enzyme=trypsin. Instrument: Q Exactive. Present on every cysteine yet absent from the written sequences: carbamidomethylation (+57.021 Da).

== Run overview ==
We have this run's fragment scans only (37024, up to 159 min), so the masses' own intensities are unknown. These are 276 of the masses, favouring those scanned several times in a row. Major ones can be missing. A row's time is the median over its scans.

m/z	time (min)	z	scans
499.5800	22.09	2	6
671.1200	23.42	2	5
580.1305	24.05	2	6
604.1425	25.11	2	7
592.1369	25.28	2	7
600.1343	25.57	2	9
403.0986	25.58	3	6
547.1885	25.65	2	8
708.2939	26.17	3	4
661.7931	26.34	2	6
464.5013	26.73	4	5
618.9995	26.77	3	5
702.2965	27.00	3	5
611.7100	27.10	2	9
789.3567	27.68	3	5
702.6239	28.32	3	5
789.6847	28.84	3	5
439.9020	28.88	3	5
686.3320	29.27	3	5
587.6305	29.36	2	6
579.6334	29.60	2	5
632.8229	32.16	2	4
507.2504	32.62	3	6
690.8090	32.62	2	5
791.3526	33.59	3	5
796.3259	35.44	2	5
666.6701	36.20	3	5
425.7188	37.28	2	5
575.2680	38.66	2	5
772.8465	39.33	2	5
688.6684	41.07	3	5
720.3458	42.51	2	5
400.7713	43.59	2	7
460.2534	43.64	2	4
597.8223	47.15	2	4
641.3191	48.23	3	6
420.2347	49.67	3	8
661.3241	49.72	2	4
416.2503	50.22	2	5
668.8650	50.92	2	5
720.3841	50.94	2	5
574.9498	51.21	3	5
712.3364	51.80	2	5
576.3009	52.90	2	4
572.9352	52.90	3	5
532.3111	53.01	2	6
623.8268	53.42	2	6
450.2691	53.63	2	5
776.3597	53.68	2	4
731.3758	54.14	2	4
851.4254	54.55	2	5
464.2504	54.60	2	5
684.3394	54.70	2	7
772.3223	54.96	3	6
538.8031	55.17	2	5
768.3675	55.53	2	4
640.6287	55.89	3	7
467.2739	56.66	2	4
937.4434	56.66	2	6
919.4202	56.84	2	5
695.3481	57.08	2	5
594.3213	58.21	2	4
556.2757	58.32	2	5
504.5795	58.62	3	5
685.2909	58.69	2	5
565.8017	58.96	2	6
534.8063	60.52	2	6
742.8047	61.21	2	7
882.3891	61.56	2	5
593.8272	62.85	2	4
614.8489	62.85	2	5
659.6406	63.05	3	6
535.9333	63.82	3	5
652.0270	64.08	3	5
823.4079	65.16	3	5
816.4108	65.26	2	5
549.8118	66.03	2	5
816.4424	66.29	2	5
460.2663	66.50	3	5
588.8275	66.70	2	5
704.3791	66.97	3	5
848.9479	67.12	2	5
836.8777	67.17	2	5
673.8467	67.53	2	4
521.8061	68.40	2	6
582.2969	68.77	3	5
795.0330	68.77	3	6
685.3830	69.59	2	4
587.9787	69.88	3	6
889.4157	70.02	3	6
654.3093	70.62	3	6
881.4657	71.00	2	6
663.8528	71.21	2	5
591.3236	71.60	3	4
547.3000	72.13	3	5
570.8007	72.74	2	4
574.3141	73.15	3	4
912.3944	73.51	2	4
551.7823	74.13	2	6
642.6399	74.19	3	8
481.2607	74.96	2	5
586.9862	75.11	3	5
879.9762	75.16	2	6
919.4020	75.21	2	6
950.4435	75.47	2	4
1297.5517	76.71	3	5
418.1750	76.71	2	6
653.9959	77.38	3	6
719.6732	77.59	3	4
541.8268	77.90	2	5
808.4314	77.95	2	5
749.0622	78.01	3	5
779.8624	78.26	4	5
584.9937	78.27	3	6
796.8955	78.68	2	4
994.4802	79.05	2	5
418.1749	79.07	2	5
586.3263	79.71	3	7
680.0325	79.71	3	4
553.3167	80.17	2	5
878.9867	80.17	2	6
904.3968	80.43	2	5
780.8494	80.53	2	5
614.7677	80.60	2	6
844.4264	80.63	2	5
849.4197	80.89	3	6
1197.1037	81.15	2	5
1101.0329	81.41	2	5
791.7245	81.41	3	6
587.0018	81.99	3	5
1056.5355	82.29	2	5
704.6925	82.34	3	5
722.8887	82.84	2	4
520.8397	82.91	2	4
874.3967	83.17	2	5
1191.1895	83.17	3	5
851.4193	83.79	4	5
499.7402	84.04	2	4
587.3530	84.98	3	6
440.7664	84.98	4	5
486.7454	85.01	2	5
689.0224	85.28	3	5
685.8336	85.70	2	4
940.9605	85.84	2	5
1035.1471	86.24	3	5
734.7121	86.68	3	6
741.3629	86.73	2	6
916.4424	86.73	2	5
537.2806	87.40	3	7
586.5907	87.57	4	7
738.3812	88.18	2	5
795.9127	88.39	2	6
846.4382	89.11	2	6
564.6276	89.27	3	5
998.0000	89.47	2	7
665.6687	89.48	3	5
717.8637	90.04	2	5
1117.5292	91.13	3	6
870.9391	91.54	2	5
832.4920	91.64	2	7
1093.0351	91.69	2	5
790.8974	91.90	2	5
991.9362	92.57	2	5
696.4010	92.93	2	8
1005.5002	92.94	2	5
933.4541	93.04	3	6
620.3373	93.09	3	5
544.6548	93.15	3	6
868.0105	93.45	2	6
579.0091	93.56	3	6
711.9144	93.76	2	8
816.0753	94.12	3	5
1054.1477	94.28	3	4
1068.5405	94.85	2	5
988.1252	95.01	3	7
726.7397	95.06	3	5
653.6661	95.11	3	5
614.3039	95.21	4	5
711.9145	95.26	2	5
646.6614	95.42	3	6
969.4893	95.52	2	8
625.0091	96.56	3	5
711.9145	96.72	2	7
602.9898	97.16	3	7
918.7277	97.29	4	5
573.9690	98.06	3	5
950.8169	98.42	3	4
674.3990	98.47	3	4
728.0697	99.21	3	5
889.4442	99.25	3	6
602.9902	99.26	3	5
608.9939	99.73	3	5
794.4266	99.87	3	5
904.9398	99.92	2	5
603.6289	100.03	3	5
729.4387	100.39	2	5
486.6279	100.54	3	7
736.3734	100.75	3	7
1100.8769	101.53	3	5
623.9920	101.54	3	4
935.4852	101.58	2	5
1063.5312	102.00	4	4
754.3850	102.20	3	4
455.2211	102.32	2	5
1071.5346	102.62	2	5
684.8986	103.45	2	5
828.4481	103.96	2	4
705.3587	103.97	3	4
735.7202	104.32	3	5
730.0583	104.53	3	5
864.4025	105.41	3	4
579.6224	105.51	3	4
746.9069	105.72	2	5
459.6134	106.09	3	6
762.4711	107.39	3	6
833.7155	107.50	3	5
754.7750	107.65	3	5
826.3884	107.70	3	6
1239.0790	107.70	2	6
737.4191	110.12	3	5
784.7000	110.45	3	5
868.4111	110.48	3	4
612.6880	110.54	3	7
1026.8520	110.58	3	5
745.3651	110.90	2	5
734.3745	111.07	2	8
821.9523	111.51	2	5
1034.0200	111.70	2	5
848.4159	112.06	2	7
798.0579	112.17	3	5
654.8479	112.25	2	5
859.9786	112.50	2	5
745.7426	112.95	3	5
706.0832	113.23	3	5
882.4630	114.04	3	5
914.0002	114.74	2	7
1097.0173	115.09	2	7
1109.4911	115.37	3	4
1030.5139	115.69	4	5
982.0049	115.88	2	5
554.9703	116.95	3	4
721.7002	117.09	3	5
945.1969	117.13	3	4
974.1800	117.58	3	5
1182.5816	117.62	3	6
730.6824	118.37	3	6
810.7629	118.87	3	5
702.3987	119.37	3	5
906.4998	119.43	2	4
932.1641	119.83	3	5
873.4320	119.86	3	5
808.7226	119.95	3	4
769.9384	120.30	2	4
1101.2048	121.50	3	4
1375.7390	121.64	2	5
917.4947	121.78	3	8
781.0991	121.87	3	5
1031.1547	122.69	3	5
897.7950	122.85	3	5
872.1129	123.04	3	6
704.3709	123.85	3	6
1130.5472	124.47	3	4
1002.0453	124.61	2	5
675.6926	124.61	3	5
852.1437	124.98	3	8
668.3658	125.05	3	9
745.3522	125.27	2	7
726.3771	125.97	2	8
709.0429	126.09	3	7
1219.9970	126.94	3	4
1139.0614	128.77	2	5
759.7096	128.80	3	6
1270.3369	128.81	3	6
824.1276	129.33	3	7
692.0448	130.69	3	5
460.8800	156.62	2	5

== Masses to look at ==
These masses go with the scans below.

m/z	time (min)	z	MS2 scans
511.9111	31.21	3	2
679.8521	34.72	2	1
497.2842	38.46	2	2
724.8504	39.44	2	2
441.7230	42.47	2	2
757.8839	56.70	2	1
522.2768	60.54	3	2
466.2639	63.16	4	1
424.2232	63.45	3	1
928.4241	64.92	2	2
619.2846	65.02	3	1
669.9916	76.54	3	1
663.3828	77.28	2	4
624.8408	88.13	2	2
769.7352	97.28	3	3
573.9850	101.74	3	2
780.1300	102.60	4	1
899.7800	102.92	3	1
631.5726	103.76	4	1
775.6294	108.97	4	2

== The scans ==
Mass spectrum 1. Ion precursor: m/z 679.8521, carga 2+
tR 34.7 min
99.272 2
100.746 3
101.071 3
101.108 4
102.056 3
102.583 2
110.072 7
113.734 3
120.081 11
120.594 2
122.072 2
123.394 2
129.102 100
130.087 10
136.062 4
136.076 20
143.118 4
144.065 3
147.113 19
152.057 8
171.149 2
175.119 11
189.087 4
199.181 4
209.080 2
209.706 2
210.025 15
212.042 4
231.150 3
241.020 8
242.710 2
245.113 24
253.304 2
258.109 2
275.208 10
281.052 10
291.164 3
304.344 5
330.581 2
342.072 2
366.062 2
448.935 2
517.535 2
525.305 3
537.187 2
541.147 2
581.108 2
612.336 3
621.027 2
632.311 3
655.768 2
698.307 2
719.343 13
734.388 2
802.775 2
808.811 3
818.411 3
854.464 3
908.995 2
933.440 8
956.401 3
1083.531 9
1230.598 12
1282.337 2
Assigned peaks:
101.108 a1
102.056 E immonium
120.081 F immonium
129.102 y1-H2O
130.087 y1-NH3
136.076 Y immonium
147.113 y1
275.208 y2
525.305 y4
612.336 y5
854.464 y7
1083.531 y9
1230.598 y10
Assignment: KFNDLESSYKK
Probability: 0.99

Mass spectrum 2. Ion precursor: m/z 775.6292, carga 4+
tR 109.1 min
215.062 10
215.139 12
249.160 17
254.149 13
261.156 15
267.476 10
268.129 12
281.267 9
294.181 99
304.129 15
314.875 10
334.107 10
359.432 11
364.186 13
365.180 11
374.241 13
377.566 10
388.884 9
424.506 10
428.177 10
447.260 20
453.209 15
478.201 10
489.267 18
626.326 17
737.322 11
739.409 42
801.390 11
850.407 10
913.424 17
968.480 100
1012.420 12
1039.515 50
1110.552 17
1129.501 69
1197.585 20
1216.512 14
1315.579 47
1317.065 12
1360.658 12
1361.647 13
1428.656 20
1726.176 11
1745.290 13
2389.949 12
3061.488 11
Assigned peaks:
215.139 internal TL
261.156 y2
334.107 internal SMD
364.186 internal LYS
374.241 y3
453.209 internal HVTD
489.267 y4
626.326 y5
739.409 y6
913.424 b8
968.480 y9
1039.515 y10
1110.552 y11
1129.501 b10
1197.585 y12
1315.579 b11
1360.658 y13
1428.656 b12
Assignment: VSMDLMHVTDWLPTLYSAAGGDIHDLNK
Probability: 0.99

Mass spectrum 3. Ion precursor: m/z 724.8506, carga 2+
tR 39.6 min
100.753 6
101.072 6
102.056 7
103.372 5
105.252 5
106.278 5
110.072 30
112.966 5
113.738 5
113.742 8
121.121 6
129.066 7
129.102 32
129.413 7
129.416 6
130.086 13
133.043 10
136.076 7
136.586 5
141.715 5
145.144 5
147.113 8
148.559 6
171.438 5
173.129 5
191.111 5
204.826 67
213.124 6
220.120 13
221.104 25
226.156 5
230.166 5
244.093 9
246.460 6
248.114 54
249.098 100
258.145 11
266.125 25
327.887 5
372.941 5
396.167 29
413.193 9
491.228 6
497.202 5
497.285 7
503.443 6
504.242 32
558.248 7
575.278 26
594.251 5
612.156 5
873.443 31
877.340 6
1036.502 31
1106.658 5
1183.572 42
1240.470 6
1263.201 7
Assigned peaks:
101.072 a1
102.056 E immonium
110.072 H immonium
129.066 internal AG
129.102 y1-H2O
130.086 y1-NH3
136.076 Y immonium
147.113 y1
244.093 internal NE
248.114 b2-H2O
249.098 b2-NH3
258.145 y2-H2O
266.125 b2
396.167 b3-NH3
413.193 b3
504.242 y5
558.248 b4-H2O
575.278 y6
873.443 y9
1036.502 y10
1183.572 y11
Assignment: QHFYGQLAGGNEK
Probability: 0.99

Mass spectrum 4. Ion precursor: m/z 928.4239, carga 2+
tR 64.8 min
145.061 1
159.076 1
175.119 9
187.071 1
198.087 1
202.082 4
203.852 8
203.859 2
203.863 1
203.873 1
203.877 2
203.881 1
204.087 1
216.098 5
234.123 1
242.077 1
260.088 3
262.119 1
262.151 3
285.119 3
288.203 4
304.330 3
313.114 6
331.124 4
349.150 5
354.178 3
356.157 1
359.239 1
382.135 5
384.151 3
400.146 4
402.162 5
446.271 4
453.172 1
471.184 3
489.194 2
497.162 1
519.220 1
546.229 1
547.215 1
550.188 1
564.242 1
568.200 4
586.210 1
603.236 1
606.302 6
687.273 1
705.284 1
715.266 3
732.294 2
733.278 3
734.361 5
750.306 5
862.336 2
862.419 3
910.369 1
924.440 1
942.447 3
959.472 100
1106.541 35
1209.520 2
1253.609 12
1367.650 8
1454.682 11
Assigned peaks:
145.061 internal SG
159.076 a2
175.119 y1
187.071 b2
198.087 internal SGA-H2O
202.082 internal SN
216.098 internal SGA
234.123 internal NF-CO
242.077 internal DSG-H2O
260.088 internal DSG
262.119 internal NF
288.203 y2
313.114 b4-H2O
331.124 b4
349.150 internal SNF
354.178 internal PQQ
359.239 y3
384.151 b5-H2O
402.162 b5
446.271 y4
471.184 b6-H2O
489.194 b6
586.210 b7-NH3
603.236 b7
606.302 y5
732.294 b8-H2O
733.278 b8-NH3
734.361 y6
750.306 b8
862.419 y7
942.447 y8-NH3
959.472 y8
1106.541 y9
1253.609 y10
1367.650 y11
1454.682 y12
Assignment: ADSGASNFFPQQCSALR
Probability: 0.99

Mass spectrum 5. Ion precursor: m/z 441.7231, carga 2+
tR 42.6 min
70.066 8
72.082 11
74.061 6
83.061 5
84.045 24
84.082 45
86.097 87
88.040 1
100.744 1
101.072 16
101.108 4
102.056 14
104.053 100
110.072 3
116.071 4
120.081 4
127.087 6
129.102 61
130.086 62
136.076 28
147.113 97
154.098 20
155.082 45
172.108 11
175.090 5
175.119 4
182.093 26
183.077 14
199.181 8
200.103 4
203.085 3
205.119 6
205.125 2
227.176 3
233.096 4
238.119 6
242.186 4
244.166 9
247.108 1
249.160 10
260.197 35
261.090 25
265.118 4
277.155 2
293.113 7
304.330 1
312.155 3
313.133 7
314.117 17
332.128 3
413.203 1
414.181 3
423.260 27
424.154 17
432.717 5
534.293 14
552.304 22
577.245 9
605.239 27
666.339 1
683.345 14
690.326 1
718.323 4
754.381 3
Assigned peaks:
84.045 E-H2O immonium
84.082 K-NH3 immonium
86.097 L/I immonium
101.072 a1
101.108 K immonium
102.056 E immonium
104.053 M immonium
129.102 y1-H2O
130.086 y1-NH3
136.076 Y immonium
147.113 y1
172.108 a2
175.090 internal AM-CO
182.093 b2-H2O
183.077 b2-NH3
200.103 b2
203.085 internal AM
233.096 internal ME-CO
242.186 y2-H2O
249.160 internal YL-CO
260.197 y2
261.090 internal ME
265.118 internal EY-CO
277.155 internal YL
293.113 internal EY
313.133 b3-H2O
314.117 b3-NH3
332.128 internal AME
423.260 y3
424.154 internal MEY
432.717 precursor-H2O^2
534.293 y4-H2O
552.304 y4
605.239 b5-H2O
683.345 y5
718.323 b6-H2O
754.381 y6
Assignment: QAMEYLK
Probability: 0.99

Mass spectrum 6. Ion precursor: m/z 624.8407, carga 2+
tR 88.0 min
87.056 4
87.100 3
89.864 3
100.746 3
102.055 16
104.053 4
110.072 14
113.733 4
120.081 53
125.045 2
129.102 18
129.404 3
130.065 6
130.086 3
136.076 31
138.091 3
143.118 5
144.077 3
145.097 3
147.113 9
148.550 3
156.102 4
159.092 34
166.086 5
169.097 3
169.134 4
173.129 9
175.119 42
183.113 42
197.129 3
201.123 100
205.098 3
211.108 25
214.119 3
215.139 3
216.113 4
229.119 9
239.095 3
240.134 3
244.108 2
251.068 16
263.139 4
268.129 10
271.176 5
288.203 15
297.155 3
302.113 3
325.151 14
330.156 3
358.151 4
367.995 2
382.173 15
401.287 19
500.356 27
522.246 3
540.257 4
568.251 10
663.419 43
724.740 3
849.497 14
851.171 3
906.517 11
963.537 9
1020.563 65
Assigned peaks:
102.055 a1
136.076 Y immonium
159.092 W immonium
175.119 y1
201.123 a2
211.108 b2-H2O
214.119 internal VGG
216.113 internal GW-CO
229.119 b2
244.108 internal GW
263.139 internal YV
268.129 b3-H2O
271.176 y2-NH3
288.203 y2
325.151 b4-H2O
358.151 internal GGGW
382.173 b5-H2O
401.287 y3
500.356 y4
568.251 b6-H2O
663.419 y5
849.497 y6
906.517 y7
963.537 y8
1020.563 y9
Assignment: EVGGGWYVLLR
Probability: 0.99

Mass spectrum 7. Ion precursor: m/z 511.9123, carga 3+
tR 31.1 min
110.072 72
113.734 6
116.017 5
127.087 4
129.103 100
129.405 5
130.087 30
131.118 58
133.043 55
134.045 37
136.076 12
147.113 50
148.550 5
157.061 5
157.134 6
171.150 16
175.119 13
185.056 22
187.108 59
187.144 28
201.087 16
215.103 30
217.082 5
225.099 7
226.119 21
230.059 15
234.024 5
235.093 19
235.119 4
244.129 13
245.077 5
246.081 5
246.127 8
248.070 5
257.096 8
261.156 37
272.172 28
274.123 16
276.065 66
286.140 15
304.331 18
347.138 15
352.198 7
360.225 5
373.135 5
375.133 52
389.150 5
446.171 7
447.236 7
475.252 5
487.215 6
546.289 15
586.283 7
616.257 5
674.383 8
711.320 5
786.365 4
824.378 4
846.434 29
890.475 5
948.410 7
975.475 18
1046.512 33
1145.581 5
Assigned peaks:
129.103 y1-H2O
130.087 y1-NH3
133.043 C(cam) immonium
147.113 y1
244.129 y2-NH3
246.127 a2
261.156 y2
274.123 b2
286.140 internal DVA
360.225 y3
373.135 internal AEGD
375.133 internal CDV
389.150 b3
446.171 internal CDVA
475.252 y4
546.289 y5
674.383 y6
846.434 y8
975.475 y9
1046.512 y10
1145.581 y11
Assignment: ICDVAEGDKADVNK
Probability: 0.99

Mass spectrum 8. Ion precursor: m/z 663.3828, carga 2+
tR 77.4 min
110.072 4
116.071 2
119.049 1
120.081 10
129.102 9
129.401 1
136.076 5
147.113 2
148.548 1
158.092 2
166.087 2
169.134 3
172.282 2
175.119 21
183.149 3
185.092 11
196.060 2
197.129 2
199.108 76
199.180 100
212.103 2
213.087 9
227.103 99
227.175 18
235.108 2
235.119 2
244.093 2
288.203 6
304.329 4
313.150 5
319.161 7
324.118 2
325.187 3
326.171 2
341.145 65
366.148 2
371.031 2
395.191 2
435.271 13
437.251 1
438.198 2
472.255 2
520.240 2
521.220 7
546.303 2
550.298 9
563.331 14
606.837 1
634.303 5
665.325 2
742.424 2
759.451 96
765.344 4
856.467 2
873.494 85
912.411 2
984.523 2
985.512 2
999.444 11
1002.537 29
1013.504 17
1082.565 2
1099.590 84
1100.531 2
Assigned peaks:
120.081 F immonium
158.092 y1-NH3
169.134 internal PV-CO
175.119 y1
197.129 internal PV
199.108 internal PE-CO
199.180 a2
212.103 internal NP
227.103 internal PE
227.175 b2
244.093 internal EN
288.203 y2
325.187 internal PVQ
341.145 internal PEN
435.271 y3
437.251 y7^2
438.198 internal PENP
472.255 internal PVQF
546.303 y4-NH3
550.298 y9^2
563.331 y4
606.837 y10^2
665.325 internal PENPVQ
742.424 y6-NH3
759.451 y6
856.467 y7-NH3
873.494 y7
984.523 y8-H2O
985.512 y8-NH3
1002.537 y8
1082.565 y9-NH3
1099.590 y9
Assignment: IIPENPVQFIR
Probability: 0.99

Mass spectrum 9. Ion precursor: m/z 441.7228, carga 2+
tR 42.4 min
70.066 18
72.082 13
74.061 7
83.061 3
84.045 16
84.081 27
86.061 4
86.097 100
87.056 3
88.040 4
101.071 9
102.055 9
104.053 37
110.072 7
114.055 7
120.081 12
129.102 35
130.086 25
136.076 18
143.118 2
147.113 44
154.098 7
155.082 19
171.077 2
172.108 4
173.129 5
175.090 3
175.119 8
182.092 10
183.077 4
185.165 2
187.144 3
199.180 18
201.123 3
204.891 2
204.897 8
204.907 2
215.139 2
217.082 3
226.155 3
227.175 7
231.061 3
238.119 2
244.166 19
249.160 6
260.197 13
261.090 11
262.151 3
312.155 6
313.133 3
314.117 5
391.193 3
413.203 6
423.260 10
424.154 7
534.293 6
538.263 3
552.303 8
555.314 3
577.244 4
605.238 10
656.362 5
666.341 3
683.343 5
Same precursor as scan 5 and at about the same time. Shared peaks include that scan's y1, y2, y3, y4 and y5.
Assigned peaks:
84.045 E-H2O immonium
84.081 K-NH3 immonium
86.097 L/I immonium
101.071 a1
102.055 E immonium
104.053 M immonium
129.102 y1-H2O
130.086 y1-NH3
136.076 Y immonium
147.113 y1
172.108 a2
182.092 b2-H2O
183.077 b2-NH3
260.197 y2
261.090 internal ME
313.133 b3-H2O
314.117 b3-NH3
423.260 y3
424.154 internal MEY
534.293 y4-H2O
552.303 y4
605.238 b5-H2O
683.343 y5
Assignment: QAMEYLK
Probability: 0.99

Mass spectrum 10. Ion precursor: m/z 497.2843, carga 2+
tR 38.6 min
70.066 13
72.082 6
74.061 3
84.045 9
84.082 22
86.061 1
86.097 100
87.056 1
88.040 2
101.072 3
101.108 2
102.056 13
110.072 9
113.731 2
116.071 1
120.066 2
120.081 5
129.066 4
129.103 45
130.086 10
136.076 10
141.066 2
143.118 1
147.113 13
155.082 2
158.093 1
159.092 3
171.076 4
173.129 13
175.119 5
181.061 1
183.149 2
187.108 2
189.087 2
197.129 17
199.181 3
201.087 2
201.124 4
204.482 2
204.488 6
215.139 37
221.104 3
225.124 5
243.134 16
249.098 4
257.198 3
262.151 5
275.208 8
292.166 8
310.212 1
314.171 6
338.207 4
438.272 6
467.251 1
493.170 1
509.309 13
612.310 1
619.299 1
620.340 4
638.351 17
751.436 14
Assigned peaks:
84.045 E-H2O immonium
84.082 K-NH3 immonium
86.097 L/I immonium
101.108 K immonium
102.056 a1
129.103 y1-H2O
130.086 y1-NH3
136.076 Y immonium
147.113 y1
201.087 internal EA
215.139 a2
225.124 b2-H2O
243.134 b2
257.198 y2-H2O
275.208 y2
292.166 internal YK
314.171 internal LEA
338.207 b3-H2O
438.272 y3
467.251 b4-H2O
509.309 y4
620.340 y5-H2O
638.351 y5
751.436 y6
Assignment: ELLEAYKK
Probability: 0.99

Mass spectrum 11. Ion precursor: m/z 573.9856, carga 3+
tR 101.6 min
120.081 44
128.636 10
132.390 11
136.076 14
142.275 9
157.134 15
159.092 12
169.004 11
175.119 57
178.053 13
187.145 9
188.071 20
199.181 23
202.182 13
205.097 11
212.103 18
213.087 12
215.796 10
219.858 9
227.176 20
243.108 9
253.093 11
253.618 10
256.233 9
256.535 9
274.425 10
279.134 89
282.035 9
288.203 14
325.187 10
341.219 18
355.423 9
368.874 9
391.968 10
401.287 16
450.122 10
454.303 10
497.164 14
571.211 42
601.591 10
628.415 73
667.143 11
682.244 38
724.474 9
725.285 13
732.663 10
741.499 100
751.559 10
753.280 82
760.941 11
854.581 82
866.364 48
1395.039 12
Assigned peaks:
175.119 y1
199.181 internal IL-CO
227.176 internal IL
253.093 b2
288.203 y2
341.219 internal LLN
401.287 y3
454.303 internal ILLN
497.164 b4
628.415 y5
682.244 b6
724.474 y6-NH3
725.285 a7
741.499 y6
753.280 b7
854.581 y7
866.364 b8
Assignment: HDDEGQAILLNLLLR
Probability: 0.99

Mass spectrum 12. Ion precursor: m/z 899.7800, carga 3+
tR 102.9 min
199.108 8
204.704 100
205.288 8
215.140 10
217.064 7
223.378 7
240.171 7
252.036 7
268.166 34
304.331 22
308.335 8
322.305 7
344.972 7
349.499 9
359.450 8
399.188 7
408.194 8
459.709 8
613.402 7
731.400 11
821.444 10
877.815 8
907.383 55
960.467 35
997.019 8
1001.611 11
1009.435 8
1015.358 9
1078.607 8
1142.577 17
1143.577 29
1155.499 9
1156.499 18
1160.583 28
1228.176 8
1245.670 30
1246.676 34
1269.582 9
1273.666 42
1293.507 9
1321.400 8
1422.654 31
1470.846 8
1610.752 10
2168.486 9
Assigned peaks:
268.166 internal IPG
731.400 b6
907.383 y8
960.467 b8
1142.577 b10-H2O
1143.577 b10-H2O M+1
1155.499 y10
1156.499 y10 M+1
1160.583 b10
1245.670 a11
1246.676 a11 M+1
1273.666 b11
1422.654 y13
Assignment: RFALGWNDISIPGLFTPECTTDGK at M+2
Probability: 0.90

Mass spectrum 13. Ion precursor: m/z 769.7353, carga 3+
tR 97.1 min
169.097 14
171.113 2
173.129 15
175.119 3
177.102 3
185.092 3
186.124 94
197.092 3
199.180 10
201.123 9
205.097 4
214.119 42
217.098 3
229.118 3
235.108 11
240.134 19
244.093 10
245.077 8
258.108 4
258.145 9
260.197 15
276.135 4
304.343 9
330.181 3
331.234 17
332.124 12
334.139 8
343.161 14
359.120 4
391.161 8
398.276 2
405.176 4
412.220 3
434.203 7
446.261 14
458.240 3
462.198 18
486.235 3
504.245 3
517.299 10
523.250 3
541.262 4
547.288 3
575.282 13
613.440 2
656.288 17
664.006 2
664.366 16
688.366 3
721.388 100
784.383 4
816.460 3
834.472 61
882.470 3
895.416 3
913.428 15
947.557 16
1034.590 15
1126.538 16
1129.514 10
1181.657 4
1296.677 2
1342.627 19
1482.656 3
Assigned peaks:
171.113 internal LG
173.129 internal SL-CO
177.102 internal GF-CO
185.092 internal PS
186.124 a2
197.092 b2-NH3
201.123 internal SL
205.097 internal GF
214.119 b2
217.098 internal FS-H2O
229.118 internal VE
235.108 internal FS
240.134 internal EK-H2O
244.093 internal NE
245.077 internal ED
258.108 internal ADA
258.145 internal EK
260.197 y2
276.135 internal GFA
331.234 y3
334.139 internal FAD
343.161 b3
359.120 internal NED
391.161 internal GFAD
405.176 internal FADA
412.220 internal PSLN
446.261 y4
517.299 y5
541.262 internal PSLNE
656.288 internal PSLNED
664.366 y6
721.388 y7
816.460 y8-H2O
834.472 y8
882.470 b8
947.557 y9
1034.590 y10
1126.538 b10
1181.657 y11
1296.677 y12
1342.627 b12-H2O
Assignment: NVEKPSLNEDFSILGFADAIK
Probability: 0.99

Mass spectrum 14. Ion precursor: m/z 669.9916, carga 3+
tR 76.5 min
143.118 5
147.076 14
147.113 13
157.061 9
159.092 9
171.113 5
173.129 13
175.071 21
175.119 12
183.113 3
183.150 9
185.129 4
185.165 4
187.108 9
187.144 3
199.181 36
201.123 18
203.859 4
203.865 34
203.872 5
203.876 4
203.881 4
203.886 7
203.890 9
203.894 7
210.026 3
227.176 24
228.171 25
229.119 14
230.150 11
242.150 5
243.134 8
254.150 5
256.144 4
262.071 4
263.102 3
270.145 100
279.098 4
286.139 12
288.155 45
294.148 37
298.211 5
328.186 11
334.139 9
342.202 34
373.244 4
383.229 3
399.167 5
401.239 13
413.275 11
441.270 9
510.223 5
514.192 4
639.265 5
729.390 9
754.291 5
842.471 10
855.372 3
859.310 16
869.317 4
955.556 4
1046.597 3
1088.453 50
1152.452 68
Assigned peaks:
147.076 a2
147.113 y1
157.061 b2-H2O
159.092 W immonium
173.129 internal SL-CO
175.071 b2
183.113 internal SL-H2O
199.181 internal LL-CO
201.123 internal SL
227.176 internal LL
228.171 internal VK
229.119 internal LD
230.150 y2-CH4SO
270.145 b3-H2O
288.155 b3
294.148 y2
328.186 internal LDV
342.202 internal LLD
373.244 a4
383.229 b4-H2O
399.167 internal PWD
401.239 b4
441.270 internal LLDV
510.223 y4
514.192 internal PWDD
639.265 y5
754.291 y6
869.317 y7
1088.453 y9-CH4SO
1152.452 y9
Assignment: SSLLLDVKPWDDETDM(+15.99)K
Probability: 0.99

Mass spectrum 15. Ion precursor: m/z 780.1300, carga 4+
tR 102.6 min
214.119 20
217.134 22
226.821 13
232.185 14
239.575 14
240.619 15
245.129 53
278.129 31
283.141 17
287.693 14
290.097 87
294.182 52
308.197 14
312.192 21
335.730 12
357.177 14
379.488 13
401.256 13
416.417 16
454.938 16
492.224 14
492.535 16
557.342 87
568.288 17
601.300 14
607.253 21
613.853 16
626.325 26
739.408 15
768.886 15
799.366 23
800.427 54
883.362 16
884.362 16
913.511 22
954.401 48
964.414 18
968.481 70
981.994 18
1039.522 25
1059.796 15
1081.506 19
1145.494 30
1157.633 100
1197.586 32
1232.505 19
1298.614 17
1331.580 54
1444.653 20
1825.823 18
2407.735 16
Assigned peaks:
626.325 y5
739.408 y6
968.481 y9
1039.522 y10
1145.494 b10
1197.586 y12
1331.580 b11
1444.653 b12
Assignment: VSMDLM(+15.99)HVTDWLPTLYSAAGGDIHDLNK at M+2
Probability: 0.45
Not ruled out: VSM(+15.99)DLMHVTDWLPTLYSAAGGDIHDLNK at M+2, probability 0.40; other, probability 0.15
Positional isomers that this scan does not fully resolve.

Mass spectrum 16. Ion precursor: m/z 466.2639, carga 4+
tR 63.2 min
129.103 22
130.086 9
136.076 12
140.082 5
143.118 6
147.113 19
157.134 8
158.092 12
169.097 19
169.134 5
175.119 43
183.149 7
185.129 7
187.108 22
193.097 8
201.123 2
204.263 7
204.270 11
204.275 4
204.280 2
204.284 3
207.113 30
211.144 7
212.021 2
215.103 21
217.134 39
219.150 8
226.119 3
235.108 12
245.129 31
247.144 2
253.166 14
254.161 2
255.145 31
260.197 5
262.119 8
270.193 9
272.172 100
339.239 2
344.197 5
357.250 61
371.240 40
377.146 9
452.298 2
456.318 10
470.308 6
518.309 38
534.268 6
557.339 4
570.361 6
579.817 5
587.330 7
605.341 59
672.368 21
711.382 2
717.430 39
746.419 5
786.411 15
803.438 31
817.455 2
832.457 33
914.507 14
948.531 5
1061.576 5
Assigned peaks:
158.092 y1-NH3
169.097 internal VS-H2O
175.119 y1
187.108 internal VS
201.123 internal VT
207.113 internal SF-CO
217.134 internal PF-CO
219.150 internal FV-CO
235.108 internal SF
245.129 internal PF
247.144 internal FV
253.166 b2-NH3
254.161 y2-H2O
255.145 y2-NH3
270.193 b2
272.172 y2
344.197 y6-NH3^2
371.240 y3
452.298 b4-H2O
470.308 b4
518.309 y4
557.339 b5
579.817 b10^2
587.330 y5-H2O
605.341 y5
672.368 b6
786.411 b7
914.507 b8
948.531 y8
Assignment: LRVTSDNKPFVSFVPR
Probability: 0.99

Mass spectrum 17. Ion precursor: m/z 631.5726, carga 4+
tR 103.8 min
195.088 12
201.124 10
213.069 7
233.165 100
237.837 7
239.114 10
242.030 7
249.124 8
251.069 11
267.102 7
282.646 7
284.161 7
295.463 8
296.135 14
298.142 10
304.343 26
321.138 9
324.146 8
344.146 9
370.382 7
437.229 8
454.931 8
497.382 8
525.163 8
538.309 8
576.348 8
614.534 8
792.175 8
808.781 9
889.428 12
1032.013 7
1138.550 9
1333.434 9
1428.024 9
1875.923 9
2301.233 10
Assigned peaks: none
Assignment: unassigned

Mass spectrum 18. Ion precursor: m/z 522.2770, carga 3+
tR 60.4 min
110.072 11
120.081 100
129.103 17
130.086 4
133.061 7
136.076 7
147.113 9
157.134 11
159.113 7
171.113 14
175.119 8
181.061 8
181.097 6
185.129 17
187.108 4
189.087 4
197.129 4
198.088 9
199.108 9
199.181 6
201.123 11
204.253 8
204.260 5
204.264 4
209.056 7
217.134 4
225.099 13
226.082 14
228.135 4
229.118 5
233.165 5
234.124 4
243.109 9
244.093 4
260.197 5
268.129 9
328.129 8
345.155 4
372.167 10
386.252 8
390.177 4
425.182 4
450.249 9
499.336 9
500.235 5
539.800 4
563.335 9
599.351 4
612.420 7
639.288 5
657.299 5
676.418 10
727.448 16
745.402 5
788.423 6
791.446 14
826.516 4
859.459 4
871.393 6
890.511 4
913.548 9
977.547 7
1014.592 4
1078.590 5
Assigned peaks:
120.081 F immonium
129.103 y1-H2O
130.086 y1-NH3
147.113 y1
159.113 internal SV-CO
171.113 internal PT-CO
181.097 internal PT-H2O
187.108 internal SV
189.087 internal TS
199.108 internal PT
201.123 internal DL-CO
225.099 b2-H2O
226.082 b2-NH3
229.118 internal DL
243.109 b2
372.167 b3-H2O
386.252 y3-CH4SO
390.177 b3
450.249 y3
499.336 y4-CH4SO
500.235 internal PTSVD
539.800 y9^2
563.335 y4
612.420 y5-CH4SO
657.299 b6-H2O
676.418 y5
727.448 y6-CH4SO
791.446 y6
826.516 y7-CH4SO
871.393 b8-H2O
890.511 y7
913.548 y8-CH4SO
977.547 y8
1014.592 y9-CH4SO
1078.590 y9
Assignment: QNFPTSVDLIM(+15.99)RK
Probability: 0.99

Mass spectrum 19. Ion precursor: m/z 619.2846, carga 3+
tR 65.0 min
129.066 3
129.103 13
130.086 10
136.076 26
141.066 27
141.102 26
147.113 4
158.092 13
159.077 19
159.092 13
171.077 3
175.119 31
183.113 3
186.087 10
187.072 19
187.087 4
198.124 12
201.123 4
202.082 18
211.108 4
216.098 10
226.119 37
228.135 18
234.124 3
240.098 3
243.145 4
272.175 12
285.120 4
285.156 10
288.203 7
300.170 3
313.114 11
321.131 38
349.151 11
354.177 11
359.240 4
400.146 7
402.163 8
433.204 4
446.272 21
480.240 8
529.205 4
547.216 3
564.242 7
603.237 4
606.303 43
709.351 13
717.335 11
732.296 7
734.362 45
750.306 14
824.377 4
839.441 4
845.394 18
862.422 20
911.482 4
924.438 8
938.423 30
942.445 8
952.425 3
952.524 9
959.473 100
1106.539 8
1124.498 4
The same neutral mass as scan 4, in a different charge state and at about the same time. The peaks in common include that scan's y2, y3, y4, y5, y6, y7, y8 and y9.
Assigned peaks:
129.066 internal GA
158.092 y1-NH3
159.077 a2
175.119 y1
187.072 b2
198.124 internal PQ-CO
202.082 internal SN
216.098 internal SGA
226.119 internal PQ
288.203 y2
313.114 b4-H2O
349.151 internal SNF
354.177 internal PQQ
359.240 y3
402.163 b5
446.272 y4
480.240 y8^2
603.237 b7
606.303 y5
717.335 y6-NH3
732.296 b8-H2O
734.362 y6
750.306 b8
845.394 y7-NH3
862.422 y7
942.445 y8-NH3
959.473 y8
1106.539 y9
Assignment: ADSGASNFFPQQCSALR
Probability: 0.99

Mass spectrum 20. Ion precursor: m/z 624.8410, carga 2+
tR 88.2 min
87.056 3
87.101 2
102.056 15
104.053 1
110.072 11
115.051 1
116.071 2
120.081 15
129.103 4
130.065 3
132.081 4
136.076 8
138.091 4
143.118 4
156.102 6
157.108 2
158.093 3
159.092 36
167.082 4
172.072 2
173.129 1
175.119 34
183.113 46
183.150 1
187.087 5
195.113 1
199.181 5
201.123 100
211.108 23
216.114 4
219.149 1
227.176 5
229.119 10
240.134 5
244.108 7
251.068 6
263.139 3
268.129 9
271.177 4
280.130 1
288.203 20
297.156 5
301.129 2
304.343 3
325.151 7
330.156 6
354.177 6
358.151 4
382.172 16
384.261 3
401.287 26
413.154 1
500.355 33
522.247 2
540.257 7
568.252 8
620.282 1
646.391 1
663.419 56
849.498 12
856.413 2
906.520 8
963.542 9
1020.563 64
Same precursor as scan 6 and at about the same time. The peaks in common include that scan's y2, y3, y4, y5, y6, y7, y8 and y9.
Assigned peaks:
87.056 internal GG-CO
102.056 a1
115.051 internal GG
136.076 Y immonium
157.108 y1-H2O
158.093 y1-NH3
159.092 W immonium
172.072 internal GGG
175.119 y1
199.181 internal LL-CO
201.123 a2
211.108 b2-H2O
216.114 internal GW-CO
227.176 internal LL
229.119 b2
244.108 internal GW
263.139 internal YV
268.129 b3-H2O
271.177 y2-NH3
288.203 y2
301.129 internal GGW
325.151 b4-H2O
358.151 internal GGGW
382.172 b5-H2O
384.261 y3-NH3
401.287 y3
500.355 y4
568.252 b6-H2O
646.391 y5-NH3
663.419 y5
849.498 y6
906.520 y7
963.542 y8
1020.563 y9
Assignment: EVGGGWYVLLR
Probability: 0.99

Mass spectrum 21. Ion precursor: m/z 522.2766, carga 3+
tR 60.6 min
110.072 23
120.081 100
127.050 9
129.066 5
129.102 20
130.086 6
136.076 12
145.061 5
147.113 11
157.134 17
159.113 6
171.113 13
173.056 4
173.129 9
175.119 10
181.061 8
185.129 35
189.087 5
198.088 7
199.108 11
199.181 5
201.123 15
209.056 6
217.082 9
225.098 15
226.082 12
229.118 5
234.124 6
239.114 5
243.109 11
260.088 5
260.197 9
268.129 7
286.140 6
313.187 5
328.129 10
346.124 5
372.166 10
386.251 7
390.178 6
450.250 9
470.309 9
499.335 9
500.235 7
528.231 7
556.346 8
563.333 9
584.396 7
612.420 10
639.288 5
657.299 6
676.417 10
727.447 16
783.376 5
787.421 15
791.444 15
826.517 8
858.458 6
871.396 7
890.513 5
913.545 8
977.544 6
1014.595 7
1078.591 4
The same precursor as scan 18 and at about the same time. Shared peaks include scan 18's y1, y3, y4, y5, y6, y7, y8 and y9.
Assigned peaks:
120.081 F immonium
129.102 y1-H2O
130.086 y1-NH3
147.113 y1
225.098 b2-H2O
226.082 b2-NH3
243.109 b2
268.129 internal PTS-H2O
286.140 internal PTS
372.166 b3-H2O
386.251 y3-CH4SO
390.178 b3
450.250 y3
499.335 y4-CH4SO
500.235 internal PTSVD
563.333 y4
612.420 y5-CH4SO
657.299 b6-H2O
676.417 y5
727.447 y6-CH4SO
791.444 y6
826.517 y7-CH4SO
871.396 b8-H2O
890.513 y7
913.545 y8-CH4SO
977.544 y8
1014.595 y9-CH4SO
1078.591 y9
Assignment: QNFPTSVDLIM(+15.99)RK
Probability: 0.99

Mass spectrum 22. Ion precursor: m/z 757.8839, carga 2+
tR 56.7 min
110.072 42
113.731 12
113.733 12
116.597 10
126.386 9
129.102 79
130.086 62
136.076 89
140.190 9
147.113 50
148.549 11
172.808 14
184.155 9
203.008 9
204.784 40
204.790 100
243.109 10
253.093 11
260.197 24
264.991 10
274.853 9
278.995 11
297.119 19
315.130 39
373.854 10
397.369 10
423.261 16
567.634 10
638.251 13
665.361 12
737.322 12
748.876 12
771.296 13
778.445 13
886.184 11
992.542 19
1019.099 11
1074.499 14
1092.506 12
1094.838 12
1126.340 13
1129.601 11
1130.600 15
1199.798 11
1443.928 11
Assigned peaks:
110.072 H immonium
129.102 y1-H2O
130.086 y1-NH3
136.076 Y immonium
147.113 y1
243.109 internal NQ
253.093 internal HD
260.197 y2
297.119 b3-H2O
315.130 b3
423.261 y3
638.251 b6
665.361 y5
737.322 b7
748.876 precursor-H2O^2
778.445 y6
992.542 y8
1074.499 b10-H2O
1092.506 b10
1129.601 y9
1130.600 y9 M+1
Assignment: EGQAHDVINQYLK
Probability: 0.99

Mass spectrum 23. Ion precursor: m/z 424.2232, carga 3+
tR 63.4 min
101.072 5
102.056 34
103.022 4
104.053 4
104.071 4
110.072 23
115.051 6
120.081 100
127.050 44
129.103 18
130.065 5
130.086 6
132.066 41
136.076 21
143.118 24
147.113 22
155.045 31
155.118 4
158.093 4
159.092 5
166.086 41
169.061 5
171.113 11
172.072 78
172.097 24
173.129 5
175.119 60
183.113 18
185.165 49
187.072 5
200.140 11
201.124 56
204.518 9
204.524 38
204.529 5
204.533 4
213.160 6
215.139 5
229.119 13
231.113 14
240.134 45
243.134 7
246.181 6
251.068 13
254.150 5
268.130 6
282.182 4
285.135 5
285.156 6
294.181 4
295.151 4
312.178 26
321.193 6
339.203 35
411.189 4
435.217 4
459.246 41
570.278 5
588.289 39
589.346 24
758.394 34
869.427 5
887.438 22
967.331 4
Assigned peaks:
102.056 E immonium
110.072 H immonium
120.081 F immonium
143.118 internal GL-CO
155.045 b2-NH3
158.093 y1-NH3
169.061 internal EG-H2O
171.113 internal GL
172.072 b2
175.119 y1
185.165 internal LV-CO
187.072 internal EG
201.124 internal VE-CO
213.160 internal LV
215.139 internal LE-CO
229.119 internal VE
243.134 internal LE
268.130 b3-NH3
285.135 internal FH
285.156 b3
295.151 y2-NH3
312.178 y2
435.217 y7-H2O^2
459.246 y3
570.278 y4-H2O
588.289 y4
758.394 y6
869.427 y7-H2O
887.438 y7
Assignment: GNLVEGLEFHR
Probability: 0.99

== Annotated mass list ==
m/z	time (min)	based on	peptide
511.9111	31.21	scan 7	ICDVAEGDKADVNK
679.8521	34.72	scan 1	KFNDLESSYKK
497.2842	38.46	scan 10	ELLEAYKK
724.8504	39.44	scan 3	QHFYGQLAGGNEK
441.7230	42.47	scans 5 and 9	QAMEYLK
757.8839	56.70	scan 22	EGQAHDVINQYLK
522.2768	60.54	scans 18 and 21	QNFPTSVDLIM(+15.99)RK
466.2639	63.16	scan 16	LRVTSDNKPFVSFVPR
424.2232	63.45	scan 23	GNLVEGLEFHR
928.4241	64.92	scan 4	ADSGASNFFPQQCSALR
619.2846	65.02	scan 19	ADSGASNFFPQQCSALR
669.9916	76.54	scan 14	SSLLLDVKPWDDETDM(+15.99)K
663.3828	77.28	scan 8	IIPENPVQFIR
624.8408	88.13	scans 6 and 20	EVGGGWYVLLR
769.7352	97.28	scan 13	NVEKPSLNEDFSILGFADAIK
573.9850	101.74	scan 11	HDDEGQAILLNLLLR
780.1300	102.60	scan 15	VSMDLM(+15.99)HVTDWLPTLYSAAGGDIHDLNK at M+2 (site uncertain)
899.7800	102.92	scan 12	RFALGWNDISIPGLFTPECTTDGK at M+2
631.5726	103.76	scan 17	unassigned
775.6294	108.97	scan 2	VSMDLMHVTDWLPTLYSAAGGDIHDLNK